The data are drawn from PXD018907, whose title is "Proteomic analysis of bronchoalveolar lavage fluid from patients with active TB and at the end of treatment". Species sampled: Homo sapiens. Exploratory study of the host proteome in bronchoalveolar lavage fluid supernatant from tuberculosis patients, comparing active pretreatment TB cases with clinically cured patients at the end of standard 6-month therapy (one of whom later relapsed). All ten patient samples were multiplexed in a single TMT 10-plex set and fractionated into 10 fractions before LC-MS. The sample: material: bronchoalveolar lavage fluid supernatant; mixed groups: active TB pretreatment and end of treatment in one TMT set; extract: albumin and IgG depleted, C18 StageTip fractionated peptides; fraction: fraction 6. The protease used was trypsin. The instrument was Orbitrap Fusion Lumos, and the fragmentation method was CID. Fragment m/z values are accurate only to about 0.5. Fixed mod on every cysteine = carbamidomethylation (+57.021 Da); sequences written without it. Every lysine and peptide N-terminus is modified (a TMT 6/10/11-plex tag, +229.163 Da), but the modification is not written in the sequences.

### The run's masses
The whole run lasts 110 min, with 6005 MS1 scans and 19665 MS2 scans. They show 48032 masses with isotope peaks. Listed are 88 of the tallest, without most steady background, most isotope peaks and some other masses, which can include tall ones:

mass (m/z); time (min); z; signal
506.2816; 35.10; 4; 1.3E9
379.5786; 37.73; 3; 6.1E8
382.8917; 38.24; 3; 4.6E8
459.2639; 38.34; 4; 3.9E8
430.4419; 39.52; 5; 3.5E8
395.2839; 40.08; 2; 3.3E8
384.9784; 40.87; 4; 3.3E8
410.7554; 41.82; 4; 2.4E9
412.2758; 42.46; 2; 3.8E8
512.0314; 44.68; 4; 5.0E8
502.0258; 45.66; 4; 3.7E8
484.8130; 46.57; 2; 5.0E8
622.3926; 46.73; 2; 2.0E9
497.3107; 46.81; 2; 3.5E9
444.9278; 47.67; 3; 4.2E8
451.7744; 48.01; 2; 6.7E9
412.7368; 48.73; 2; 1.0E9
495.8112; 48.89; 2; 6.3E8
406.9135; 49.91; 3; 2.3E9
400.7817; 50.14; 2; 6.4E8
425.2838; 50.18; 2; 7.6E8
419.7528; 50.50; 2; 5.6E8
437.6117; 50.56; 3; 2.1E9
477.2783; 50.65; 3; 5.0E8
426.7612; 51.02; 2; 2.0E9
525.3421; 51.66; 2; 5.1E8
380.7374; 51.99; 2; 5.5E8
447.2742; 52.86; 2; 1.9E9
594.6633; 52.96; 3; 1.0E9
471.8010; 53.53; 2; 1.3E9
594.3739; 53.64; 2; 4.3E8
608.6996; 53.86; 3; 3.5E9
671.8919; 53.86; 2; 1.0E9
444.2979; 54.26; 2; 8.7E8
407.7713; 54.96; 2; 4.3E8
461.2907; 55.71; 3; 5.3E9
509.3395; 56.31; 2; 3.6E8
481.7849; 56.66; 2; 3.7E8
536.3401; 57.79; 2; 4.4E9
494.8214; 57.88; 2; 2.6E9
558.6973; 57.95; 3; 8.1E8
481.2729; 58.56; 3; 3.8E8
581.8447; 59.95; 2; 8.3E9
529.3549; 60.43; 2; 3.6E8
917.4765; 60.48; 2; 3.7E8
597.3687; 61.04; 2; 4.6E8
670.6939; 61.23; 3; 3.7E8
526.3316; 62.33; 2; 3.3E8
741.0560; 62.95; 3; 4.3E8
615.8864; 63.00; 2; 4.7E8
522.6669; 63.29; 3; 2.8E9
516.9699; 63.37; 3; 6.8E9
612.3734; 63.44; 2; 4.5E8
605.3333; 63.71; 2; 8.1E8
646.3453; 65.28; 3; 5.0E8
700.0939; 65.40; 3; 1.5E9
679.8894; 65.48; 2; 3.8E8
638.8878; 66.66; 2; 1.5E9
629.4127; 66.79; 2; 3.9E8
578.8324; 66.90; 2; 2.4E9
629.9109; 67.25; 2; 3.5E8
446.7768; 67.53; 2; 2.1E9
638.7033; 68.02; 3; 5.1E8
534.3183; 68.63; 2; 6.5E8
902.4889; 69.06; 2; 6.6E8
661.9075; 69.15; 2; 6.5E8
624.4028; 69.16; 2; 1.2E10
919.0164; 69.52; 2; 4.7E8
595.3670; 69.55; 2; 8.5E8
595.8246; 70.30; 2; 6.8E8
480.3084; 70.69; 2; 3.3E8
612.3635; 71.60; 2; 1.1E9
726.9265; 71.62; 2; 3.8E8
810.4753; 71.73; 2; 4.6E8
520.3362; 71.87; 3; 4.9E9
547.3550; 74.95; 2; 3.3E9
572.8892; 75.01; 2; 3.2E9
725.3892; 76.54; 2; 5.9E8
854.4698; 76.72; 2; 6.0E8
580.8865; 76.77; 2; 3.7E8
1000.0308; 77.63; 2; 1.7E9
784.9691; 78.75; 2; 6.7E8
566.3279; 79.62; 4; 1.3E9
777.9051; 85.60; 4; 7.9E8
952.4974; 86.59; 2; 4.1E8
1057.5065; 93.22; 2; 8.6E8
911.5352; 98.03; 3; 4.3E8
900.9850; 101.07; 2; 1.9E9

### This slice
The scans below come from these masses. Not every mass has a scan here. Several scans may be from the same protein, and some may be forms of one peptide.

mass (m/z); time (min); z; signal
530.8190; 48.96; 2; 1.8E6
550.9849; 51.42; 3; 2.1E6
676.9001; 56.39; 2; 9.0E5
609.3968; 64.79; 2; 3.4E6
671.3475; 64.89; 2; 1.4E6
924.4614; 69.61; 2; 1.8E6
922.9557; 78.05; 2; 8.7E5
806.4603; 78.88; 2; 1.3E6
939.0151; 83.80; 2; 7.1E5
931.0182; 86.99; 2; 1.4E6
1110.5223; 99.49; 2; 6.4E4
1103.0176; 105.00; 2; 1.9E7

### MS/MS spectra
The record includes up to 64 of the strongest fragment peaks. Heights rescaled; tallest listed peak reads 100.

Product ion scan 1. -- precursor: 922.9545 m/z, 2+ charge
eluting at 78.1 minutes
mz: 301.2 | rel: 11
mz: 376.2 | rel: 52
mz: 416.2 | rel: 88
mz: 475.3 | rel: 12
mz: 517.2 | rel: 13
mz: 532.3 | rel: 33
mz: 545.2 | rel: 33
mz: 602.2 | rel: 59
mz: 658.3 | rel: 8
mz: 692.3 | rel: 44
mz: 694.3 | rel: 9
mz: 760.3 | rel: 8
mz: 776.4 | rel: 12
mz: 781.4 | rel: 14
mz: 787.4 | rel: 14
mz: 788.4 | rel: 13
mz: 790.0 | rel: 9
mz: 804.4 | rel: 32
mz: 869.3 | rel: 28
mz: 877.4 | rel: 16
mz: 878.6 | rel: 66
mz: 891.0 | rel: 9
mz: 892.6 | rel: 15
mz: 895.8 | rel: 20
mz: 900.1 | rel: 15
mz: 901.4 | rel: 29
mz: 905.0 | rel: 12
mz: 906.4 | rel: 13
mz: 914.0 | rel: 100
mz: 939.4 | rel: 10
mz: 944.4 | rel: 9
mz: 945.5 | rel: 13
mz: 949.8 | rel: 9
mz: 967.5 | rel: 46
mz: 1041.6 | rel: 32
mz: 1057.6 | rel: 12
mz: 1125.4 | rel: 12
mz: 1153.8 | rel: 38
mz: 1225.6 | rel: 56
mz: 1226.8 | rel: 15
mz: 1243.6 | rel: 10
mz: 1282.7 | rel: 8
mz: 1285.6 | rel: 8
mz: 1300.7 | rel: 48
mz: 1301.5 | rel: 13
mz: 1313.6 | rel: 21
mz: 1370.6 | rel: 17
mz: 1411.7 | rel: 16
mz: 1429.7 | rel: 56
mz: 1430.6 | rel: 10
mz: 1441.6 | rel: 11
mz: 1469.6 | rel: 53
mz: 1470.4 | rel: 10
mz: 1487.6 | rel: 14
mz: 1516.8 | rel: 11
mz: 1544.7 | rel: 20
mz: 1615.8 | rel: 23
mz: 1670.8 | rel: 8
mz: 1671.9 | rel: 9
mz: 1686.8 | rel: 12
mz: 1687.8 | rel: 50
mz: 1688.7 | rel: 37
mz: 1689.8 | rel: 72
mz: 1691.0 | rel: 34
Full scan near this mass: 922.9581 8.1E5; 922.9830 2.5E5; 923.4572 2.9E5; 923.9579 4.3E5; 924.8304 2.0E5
Suggested sequence: ADEGW[Oxidation]YWCGVK
Chance of being right: 75%
Fragment assignments: 914.0 -> p-H2O^2, 416.2 -> b2, 878.6 -> y5, 602.2 -> b4, 1429.7 -> y9, 1469.6 -> b10, 376.2 -> y1, 1300.7 -> y8, 967.5 -> b6, 692.3 -> y4, 532.3 -> y3, 545.2 -> b3, 1041.6 -> y6, 804.4 -> b5, 1313.6 -> b8, 1544.7 -> y10, 1370.6 -> b9, 1411.7 -> y9-H2O, 1301.5 -> y8 13C, 517.2 -> a3, 776.4 -> a5, 475.3 -> y2, 301.2 -> b1, 1441.6 -> a10, 1430.6 -> y9 13C, 939.4 -> a6, 1470.4 -> b10 13C, 1243.6 -> y7, 1285.6 -> a8, 1282.7 -> y8-H2O

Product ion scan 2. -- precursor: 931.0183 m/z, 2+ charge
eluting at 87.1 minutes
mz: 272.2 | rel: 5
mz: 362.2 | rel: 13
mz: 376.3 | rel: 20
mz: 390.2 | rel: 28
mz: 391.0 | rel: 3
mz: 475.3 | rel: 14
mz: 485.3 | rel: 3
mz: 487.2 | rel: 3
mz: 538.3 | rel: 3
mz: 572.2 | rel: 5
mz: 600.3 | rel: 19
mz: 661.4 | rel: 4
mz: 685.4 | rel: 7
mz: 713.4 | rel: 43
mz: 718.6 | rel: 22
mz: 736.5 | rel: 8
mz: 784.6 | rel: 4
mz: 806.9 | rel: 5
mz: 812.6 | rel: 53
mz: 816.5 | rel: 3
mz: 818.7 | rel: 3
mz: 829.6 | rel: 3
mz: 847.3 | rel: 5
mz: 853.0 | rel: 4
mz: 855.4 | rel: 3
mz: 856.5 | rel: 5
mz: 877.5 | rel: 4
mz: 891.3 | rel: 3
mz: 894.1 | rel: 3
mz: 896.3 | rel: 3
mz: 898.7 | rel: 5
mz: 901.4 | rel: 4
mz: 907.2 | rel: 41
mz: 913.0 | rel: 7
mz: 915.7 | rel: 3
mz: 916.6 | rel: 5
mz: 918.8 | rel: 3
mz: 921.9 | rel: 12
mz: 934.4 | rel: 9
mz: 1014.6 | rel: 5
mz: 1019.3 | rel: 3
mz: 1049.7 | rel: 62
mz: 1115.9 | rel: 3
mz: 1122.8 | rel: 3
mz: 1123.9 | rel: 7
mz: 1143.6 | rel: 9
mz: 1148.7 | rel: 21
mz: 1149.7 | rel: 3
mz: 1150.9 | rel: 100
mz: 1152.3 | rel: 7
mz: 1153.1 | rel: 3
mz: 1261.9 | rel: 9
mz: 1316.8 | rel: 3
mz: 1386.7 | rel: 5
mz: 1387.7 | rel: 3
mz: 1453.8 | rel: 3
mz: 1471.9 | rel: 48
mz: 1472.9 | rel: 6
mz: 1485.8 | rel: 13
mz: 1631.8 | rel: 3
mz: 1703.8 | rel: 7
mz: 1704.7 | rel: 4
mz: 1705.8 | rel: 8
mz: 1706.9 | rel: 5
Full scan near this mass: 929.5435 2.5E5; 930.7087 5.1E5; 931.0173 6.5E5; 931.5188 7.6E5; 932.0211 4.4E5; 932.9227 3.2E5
Suggested sequence: CPLLVDSEGWVK
Chance of being right: 99%
Fragment assignments: 1049.7 -> y7, 812.6 -> b5, 1471.9 -> y11, 713.4 -> b4, 390.2 -> b1, 718.6 -> y4, 1148.7 -> y8, 376.3 -> y1, 600.3 -> b3, 475.3 -> y2, 1485.8 -> b11, 362.2 -> a1, 921.9 -> p-H2O^2, 1143.6 -> b8, 934.4 -> y6, 1261.9 -> y9, 736.5 -> y11^2, 685.4 -> a4, 1472.9 -> y11 13C, 1386.7 -> b10, 916.6 -> y6-H2O, 1014.6 -> b7, 784.6 -> a5, 661.4 -> y3, 1149.7 -> y8 13C, 1453.8 -> y11-H2O, 487.2 -> b2, 391.0 -> b1 13C, 1387.7 -> b10 13C

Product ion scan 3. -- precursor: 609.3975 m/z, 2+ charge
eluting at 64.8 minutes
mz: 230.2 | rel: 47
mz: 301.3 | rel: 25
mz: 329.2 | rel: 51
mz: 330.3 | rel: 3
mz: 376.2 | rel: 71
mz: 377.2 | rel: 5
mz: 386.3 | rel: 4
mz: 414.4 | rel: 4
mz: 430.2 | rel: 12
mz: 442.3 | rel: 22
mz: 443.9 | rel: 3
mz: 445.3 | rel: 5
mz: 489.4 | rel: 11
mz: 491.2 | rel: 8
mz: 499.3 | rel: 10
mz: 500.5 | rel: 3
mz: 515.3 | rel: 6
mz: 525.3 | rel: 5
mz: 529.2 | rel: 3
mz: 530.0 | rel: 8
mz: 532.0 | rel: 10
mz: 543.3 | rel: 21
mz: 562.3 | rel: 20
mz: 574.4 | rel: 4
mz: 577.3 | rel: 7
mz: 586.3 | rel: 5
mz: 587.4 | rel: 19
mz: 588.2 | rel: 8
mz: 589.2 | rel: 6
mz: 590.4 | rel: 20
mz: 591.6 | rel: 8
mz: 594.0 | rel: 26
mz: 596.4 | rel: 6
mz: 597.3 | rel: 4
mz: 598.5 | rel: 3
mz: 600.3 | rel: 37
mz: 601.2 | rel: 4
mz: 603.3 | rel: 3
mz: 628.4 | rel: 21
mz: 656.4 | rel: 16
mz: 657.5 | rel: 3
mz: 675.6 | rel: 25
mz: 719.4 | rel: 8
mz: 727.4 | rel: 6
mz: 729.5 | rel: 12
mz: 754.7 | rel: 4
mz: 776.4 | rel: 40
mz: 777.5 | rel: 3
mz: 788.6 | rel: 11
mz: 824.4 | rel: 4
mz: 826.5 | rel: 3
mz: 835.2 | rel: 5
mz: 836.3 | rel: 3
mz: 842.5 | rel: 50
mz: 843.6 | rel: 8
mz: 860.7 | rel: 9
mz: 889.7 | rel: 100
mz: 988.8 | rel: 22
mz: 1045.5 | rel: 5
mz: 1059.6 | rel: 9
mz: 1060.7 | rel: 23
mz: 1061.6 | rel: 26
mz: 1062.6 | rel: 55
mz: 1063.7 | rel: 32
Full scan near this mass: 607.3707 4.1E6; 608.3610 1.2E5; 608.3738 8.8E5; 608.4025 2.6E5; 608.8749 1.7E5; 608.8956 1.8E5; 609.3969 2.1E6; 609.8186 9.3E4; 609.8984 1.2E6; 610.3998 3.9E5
Suggested sequence: VLGETLK
Chance of being right: 99%
Fragment assignments: 889.7 -> y6, 376.2 -> y1, 329.2 -> b1, 842.5 -> b6, 776.4 -> y5, 600.3 -> p-H2O^2, 301.3 -> a1, 442.3 -> b2, 628.4 -> b4, 590.4 -> y3, 729.5 -> b5, 489.4 -> y2, 499.3 -> b3, 843.6 -> b6 13C, 719.4 -> y4, 377.2 -> y1 13C, 445.3 -> y6^2, 414.4 -> a2, 777.5 -> y5 13C, 500.5 -> b3 13C

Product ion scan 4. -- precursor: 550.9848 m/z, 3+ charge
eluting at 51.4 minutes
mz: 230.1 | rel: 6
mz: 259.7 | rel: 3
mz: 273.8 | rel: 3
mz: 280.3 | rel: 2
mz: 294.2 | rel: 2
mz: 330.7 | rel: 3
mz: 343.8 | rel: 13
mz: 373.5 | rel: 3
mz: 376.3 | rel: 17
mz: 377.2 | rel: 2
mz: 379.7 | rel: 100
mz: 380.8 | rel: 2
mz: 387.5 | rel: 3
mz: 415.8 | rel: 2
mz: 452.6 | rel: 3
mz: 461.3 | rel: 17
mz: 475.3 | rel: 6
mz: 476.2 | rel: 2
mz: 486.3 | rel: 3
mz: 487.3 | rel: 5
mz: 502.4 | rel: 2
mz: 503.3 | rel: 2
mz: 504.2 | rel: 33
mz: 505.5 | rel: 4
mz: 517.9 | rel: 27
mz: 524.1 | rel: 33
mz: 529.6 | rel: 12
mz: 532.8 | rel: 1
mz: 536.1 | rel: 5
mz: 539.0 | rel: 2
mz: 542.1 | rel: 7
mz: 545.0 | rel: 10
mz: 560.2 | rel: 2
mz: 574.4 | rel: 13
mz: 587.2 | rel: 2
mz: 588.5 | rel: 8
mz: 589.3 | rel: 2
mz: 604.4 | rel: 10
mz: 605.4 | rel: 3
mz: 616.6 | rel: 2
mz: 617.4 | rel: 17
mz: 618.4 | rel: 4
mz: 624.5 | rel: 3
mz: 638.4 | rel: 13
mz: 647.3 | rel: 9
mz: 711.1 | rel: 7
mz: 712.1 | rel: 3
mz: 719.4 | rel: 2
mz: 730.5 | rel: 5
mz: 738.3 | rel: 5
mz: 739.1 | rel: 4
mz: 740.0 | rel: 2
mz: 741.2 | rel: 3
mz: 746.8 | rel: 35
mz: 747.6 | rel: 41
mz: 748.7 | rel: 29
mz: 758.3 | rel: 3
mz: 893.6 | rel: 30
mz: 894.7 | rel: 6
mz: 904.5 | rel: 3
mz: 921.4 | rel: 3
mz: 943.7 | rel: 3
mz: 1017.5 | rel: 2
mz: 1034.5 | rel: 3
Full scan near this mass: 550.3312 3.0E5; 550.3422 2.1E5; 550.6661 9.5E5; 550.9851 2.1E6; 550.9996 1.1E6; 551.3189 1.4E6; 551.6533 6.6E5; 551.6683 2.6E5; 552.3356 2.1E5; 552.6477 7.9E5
Suggested sequence: RCPDYIIQK
Chance of being right: 99%
Fragment assignments: 379.7 -> b4^2, 504.2 -> y2, 893.6 -> y5, 517.9 -> b6^2, 461.3 -> b5^2, 617.4 -> y3, 376.3 -> y1, 574.4 -> b7^2, 638.4 -> b8^2, 894.7 -> y5 13C, 487.3 -> y2-NH3, 730.5 -> y4, 618.4 -> y3 13C, 1034.5 -> b6, 273.8 -> b2^2, 486.3 -> y2-H2O, 921.4 -> b5, 758.3 -> b4, 377.2 -> y1 13C

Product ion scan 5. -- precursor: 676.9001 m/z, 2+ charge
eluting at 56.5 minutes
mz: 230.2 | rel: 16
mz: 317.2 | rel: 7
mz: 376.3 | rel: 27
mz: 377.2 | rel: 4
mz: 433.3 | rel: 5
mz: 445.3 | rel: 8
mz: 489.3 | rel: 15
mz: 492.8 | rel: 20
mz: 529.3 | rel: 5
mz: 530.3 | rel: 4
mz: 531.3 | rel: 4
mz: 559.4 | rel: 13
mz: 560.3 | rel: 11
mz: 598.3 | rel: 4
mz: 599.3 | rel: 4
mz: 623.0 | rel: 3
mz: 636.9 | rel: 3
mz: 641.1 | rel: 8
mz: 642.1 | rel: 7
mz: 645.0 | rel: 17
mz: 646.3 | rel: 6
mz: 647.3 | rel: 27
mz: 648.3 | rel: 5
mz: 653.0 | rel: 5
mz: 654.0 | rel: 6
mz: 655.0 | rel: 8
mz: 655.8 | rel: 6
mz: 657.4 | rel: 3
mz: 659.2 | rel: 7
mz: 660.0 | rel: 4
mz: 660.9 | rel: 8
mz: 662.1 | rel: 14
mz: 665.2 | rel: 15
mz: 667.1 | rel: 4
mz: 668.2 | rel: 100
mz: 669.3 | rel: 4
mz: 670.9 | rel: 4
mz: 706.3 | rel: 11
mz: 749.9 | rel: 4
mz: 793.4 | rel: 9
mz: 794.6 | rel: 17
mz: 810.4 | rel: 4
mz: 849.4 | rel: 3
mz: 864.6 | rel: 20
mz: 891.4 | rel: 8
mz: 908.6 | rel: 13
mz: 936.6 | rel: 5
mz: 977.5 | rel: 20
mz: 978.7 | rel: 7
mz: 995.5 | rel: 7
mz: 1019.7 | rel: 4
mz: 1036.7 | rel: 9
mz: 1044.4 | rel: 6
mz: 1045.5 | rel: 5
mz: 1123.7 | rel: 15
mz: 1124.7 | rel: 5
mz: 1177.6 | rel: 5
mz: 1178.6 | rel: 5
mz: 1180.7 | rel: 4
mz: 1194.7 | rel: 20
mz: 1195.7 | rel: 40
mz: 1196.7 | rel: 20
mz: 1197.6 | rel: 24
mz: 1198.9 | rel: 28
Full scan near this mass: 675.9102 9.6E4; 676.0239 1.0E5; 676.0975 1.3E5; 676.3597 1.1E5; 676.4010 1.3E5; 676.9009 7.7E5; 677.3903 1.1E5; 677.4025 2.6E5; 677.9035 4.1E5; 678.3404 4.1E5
Suggested sequence: SQNFSALK
Chance of being right: 99%
Fragment assignments: 668.2 -> p-H2O^2, 647.3 -> y4, 376.3 -> y1, 864.6 -> b6, 977.5 -> b7, 794.6 -> y5, 489.3 -> y2, 559.4 -> b3, 908.6 -> y6, 706.3 -> b4, 1036.7 -> y7, 793.4 -> b5, 445.3 -> b2, 317.2 -> b1, 978.7 -> b7 13C, 648.3 -> y4 13C, 531.3 -> a3, 377.2 -> y1 13C

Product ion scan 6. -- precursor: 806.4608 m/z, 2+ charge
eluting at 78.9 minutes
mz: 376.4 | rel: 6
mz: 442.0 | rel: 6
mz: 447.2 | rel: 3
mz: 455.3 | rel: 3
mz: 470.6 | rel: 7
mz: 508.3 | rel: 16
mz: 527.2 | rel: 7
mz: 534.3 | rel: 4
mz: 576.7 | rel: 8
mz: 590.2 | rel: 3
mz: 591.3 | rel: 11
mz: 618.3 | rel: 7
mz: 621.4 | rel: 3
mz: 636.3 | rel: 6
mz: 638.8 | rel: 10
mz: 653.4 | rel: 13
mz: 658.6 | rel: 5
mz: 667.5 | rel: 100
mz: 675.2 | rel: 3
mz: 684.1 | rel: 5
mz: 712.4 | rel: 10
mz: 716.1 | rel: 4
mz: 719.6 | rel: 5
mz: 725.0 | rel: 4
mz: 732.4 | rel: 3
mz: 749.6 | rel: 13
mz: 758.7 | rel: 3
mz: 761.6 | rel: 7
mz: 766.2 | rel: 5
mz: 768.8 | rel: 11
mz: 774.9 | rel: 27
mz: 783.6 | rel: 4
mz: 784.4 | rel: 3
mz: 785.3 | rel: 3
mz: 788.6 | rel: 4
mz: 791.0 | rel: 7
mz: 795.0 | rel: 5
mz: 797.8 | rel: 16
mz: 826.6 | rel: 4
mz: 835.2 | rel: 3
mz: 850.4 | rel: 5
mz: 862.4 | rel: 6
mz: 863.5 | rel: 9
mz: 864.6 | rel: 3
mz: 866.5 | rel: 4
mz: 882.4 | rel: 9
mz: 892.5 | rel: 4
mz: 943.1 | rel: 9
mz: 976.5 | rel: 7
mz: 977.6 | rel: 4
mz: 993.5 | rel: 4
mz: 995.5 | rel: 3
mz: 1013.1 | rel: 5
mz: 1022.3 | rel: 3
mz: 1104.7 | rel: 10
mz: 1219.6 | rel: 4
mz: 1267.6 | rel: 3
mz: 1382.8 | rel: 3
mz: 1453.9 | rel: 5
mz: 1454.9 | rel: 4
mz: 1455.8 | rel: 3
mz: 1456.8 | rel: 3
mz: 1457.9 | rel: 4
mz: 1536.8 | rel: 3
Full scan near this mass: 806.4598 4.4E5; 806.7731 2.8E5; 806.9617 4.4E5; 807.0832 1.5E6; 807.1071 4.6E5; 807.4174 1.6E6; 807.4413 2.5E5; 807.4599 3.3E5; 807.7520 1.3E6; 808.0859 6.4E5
Suggested sequence: YDLQNLKPY
Chance of being right: 95%
Fragment assignments: 667.5 -> b7^2, 508.3 -> b2, 797.8 -> p-H2O^2, 749.6 -> y4, 1104.7 -> y7, 863.5 -> b5 or y5, 976.5 -> b6, 636.3 -> y3, 977.6 -> b6 13C, 1219.6 -> y8, 621.4 -> b3

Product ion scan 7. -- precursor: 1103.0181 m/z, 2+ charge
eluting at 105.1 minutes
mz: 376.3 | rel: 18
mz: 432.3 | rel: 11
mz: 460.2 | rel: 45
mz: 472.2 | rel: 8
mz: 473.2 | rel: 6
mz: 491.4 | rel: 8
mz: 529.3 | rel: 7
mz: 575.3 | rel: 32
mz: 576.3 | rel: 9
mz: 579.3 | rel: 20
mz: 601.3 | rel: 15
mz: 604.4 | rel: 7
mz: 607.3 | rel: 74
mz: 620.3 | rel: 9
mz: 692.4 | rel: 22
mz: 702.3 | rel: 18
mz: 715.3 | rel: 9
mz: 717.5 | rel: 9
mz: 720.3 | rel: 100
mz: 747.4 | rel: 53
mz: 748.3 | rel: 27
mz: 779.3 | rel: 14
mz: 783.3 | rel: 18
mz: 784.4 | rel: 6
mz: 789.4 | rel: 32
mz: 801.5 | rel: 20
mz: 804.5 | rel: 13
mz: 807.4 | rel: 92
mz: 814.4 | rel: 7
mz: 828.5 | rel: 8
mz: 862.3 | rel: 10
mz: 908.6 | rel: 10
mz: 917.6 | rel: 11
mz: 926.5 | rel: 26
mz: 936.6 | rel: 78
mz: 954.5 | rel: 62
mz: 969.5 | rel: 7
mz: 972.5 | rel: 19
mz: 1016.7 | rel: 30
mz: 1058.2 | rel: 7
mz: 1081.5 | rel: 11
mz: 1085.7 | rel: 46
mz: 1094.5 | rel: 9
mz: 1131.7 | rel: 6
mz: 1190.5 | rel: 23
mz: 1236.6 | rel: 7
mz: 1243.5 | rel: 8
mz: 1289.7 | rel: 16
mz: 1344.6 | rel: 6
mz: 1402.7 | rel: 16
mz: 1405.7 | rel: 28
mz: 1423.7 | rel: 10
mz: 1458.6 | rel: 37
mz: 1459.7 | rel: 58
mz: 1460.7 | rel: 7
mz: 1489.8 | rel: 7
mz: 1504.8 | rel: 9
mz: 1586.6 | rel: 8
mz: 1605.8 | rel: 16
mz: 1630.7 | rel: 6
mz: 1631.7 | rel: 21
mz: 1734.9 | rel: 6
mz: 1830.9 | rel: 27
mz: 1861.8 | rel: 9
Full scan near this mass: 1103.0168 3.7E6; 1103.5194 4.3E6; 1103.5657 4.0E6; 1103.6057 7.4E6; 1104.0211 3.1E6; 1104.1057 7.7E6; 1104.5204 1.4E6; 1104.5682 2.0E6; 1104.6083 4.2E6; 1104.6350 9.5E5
Suggested sequence: DAGFYWCLTN[Deamidated]GDTLWR
Chance of being right: 75%
Fragment assignments: 747.4 -> y6, 1458.6 -> b10, 575.3 -> y4, 1405.7 -> y11-NH3, 748.3 -> y6 13C, 783.3 -> b5, 862.3 -> y7, 576.3 -> y4 13C, 620.3 -> b4, 969.5 -> b6, 1236.6 -> y10, 784.4 -> b5 13C, 1630.7 -> b12

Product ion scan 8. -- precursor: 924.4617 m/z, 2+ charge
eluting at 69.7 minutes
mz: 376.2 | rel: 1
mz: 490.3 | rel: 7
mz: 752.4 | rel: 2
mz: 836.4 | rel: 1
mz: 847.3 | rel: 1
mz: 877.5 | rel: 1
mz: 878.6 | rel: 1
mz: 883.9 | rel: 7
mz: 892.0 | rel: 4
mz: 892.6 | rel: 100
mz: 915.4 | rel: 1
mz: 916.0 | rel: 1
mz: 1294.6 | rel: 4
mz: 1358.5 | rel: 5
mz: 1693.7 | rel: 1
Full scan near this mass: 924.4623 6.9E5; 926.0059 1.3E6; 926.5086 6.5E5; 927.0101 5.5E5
Suggested sequence: FQCGNM[Oxidation]IFDNK
Chance of being right: 90%
Fragment assignments: 490.3 -> y2, 1358.5 -> b9, 752.4 -> y4, 376.2 -> y1, 836.4 -> b5

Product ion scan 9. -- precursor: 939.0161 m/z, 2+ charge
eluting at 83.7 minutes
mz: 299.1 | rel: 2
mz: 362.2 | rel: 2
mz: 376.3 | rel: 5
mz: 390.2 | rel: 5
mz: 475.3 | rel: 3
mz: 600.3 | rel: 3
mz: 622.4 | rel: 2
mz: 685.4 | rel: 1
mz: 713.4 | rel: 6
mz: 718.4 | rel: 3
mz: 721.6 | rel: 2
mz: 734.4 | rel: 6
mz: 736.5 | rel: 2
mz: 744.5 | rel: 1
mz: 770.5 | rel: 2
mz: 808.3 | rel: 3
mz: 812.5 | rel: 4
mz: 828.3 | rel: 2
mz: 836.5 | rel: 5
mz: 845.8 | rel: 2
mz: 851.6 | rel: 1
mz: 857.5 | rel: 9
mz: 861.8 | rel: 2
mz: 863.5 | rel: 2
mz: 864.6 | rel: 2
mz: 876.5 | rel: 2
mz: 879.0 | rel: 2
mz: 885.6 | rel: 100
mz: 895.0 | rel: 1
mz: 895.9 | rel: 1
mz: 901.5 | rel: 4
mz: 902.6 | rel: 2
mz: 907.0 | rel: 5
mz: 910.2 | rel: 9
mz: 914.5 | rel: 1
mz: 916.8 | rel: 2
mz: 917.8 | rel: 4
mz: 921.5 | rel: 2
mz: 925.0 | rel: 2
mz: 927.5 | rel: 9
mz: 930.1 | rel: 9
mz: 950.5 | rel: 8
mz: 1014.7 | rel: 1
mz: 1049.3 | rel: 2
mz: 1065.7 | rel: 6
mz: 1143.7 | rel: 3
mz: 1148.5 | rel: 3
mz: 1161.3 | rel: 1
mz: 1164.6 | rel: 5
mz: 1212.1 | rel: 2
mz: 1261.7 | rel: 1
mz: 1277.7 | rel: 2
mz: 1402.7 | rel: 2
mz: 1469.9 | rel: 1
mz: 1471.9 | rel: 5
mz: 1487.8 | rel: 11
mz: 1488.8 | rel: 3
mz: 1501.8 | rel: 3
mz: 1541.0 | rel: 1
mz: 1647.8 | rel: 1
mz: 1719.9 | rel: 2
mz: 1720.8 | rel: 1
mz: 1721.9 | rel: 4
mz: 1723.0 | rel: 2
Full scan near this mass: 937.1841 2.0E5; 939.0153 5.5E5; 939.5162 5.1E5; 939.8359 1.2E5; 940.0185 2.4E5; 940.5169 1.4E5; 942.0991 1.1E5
Against scan 2, this peptide measures about 16.00 Da heavier. The peaks in common include that scan's b1, b3, b4, b5, b8, y1 and y2. Moved by the same mass: that scan's b10 to 1402.7, b11 to 1501.8, y4 to 734.4, y6 to 950.5, y8 to 1164.6.
Suggested sequence: CPLLVDSEGW[Oxidation]VK
Chance of being right: 75%
Fragment assignments: 1487.8 -> y11, 930.1 -> p-H2O^2, 927.5 -> b6, 950.5 -> y6, 713.4 -> b4, 734.4 -> y4, 390.2 -> b1, 376.3 -> y1, 1164.6 -> y8, 812.5 -> b5, 1501.8 -> b11, 600.3 -> b3, 475.3 -> y2, 1143.7 -> b8, 1488.8 -> y11 13C, 362.2 -> a1, 1277.7 -> y9, 1402.7 -> b10, 1469.9 -> y11-H2O

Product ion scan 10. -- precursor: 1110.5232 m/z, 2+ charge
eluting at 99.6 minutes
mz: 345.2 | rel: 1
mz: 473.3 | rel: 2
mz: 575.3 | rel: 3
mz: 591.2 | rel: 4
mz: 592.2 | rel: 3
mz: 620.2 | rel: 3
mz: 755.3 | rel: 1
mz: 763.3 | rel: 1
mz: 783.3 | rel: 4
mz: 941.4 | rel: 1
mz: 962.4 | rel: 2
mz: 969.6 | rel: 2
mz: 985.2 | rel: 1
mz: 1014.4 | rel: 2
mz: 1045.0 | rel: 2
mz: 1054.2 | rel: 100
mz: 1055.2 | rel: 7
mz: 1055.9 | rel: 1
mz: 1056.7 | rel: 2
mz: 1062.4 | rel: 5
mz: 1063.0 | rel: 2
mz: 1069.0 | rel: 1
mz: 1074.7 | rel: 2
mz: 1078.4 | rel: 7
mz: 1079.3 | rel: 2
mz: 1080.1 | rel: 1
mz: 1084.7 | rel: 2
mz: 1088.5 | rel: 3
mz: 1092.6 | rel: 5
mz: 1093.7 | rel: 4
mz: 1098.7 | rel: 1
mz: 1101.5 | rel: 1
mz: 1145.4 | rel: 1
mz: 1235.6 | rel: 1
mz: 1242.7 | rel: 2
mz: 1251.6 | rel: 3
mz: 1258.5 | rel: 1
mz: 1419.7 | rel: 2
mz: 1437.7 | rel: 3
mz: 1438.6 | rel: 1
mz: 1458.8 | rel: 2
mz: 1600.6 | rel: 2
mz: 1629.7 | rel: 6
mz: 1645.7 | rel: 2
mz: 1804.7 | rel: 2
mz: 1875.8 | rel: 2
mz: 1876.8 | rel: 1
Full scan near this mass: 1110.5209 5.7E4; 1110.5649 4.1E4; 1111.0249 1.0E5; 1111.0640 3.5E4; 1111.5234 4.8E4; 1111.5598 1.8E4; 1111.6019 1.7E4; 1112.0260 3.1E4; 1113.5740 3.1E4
Suggested sequence: DAGFYW[Oxidation]CLTNGDTLWR
Chance of being right: 35%
Alternative assignments: DAGFYWCLTNGDTLW[Oxidation]R 5%
Fragment assignments, assuming the first: 783.3 -> b5, 620.2 -> b4, 575.3 -> y4, 1437.7 -> y11, 1875.8 -> y15, 1600.6 -> y12, 1438.6 -> y11 13C, 1258.5 -> b8, 1145.4 -> b7, 1876.8 -> y15 13C

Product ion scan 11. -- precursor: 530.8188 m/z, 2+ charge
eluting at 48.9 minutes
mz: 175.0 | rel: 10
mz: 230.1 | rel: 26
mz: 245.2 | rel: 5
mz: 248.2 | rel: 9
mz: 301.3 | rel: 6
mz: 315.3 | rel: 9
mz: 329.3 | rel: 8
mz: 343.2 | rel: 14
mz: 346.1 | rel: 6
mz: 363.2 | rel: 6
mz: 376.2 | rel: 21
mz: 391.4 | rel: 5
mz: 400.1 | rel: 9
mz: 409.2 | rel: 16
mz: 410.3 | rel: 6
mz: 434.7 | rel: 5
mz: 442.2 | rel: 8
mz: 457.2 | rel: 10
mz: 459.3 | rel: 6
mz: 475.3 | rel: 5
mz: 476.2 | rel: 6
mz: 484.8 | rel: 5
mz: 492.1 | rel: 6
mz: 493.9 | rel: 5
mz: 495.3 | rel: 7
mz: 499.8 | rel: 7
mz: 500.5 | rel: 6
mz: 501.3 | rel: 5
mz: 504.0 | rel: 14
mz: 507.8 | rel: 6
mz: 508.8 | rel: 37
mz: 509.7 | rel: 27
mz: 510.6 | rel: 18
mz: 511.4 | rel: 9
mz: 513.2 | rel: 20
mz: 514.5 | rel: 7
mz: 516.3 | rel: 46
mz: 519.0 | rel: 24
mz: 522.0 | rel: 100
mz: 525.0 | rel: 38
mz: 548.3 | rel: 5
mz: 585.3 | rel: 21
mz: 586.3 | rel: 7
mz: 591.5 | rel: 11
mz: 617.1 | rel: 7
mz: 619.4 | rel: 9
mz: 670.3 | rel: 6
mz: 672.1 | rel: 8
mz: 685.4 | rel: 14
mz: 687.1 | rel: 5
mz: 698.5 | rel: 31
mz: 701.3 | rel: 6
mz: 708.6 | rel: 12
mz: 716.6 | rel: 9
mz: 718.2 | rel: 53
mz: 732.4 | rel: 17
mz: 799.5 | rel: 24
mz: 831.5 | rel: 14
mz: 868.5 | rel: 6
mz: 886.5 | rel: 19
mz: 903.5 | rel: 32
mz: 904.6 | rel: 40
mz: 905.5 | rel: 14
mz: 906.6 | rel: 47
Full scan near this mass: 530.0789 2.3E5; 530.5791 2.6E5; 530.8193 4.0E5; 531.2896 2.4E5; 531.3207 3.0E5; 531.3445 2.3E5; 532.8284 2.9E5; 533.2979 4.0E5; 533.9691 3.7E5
Suggested sequence: LNQLTSR
Chance of being right: 99%
Fragment assignments: 522.0 -> p-H2O^2, 718.2 -> y6, 698.5 -> b4, 799.5 -> b5, 585.3 -> b3, 886.5 -> b6, 343.2 -> b1, 175.0 -> y1, 457.2 -> b2, 315.3 -> a1, 701.3 -> y6-NH3, 346.1 -> y3-NH3, 476.2 -> y4, 868.5 -> b6-H2O, 459.3 -> y4-NH3, 363.2 -> y3, 245.2 -> y2-NH3

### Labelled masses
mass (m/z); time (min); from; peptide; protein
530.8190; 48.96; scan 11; LNQLTSR; PIGR
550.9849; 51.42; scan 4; RCPDYIIQK; PTPRC
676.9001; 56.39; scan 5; SQNFSALK; CPM
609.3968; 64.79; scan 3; VLGETLK; PIGR
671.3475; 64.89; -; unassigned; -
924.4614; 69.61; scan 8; FQCGNM[Oxidation]IFDNK; PTPRC
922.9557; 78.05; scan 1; ADEGW[Oxidation]YWCGVK (uncertain); PIGR, if the peptide is right
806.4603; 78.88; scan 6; YDLQNLKPY; PTPRC
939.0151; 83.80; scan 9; CPLLVDSEGW[Oxidation]VK (uncertain); PIGR, if the peptide is right
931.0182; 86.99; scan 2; CPLLVDSEGWVK; PIGR
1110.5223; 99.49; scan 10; DAGFYW[Oxidation]CLTNGDTLWR (only a guess); PIGR, if the peptide is right
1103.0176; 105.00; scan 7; DAGFYWCLTN[Deamidated]GDTLWR (uncertain); PIGR, if the peptide is right

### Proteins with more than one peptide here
- Scans 2, 3 and 11: 3 peptides of Polymeric immunoglobulin receptor (PIGR, P01833). These scans cover residues 395-406, 428-434 and 473-479 of its 764 residues. Scans 1, 7, 9 and 10 may belong here too.
- Scans 4, 6 and 8: 3 peptides of Receptor-type tyrosine-protein phosphatase C (PTPRC, P08575). These scans cover residues 342-352, 444-452 and 788-796 of its 1306 residues.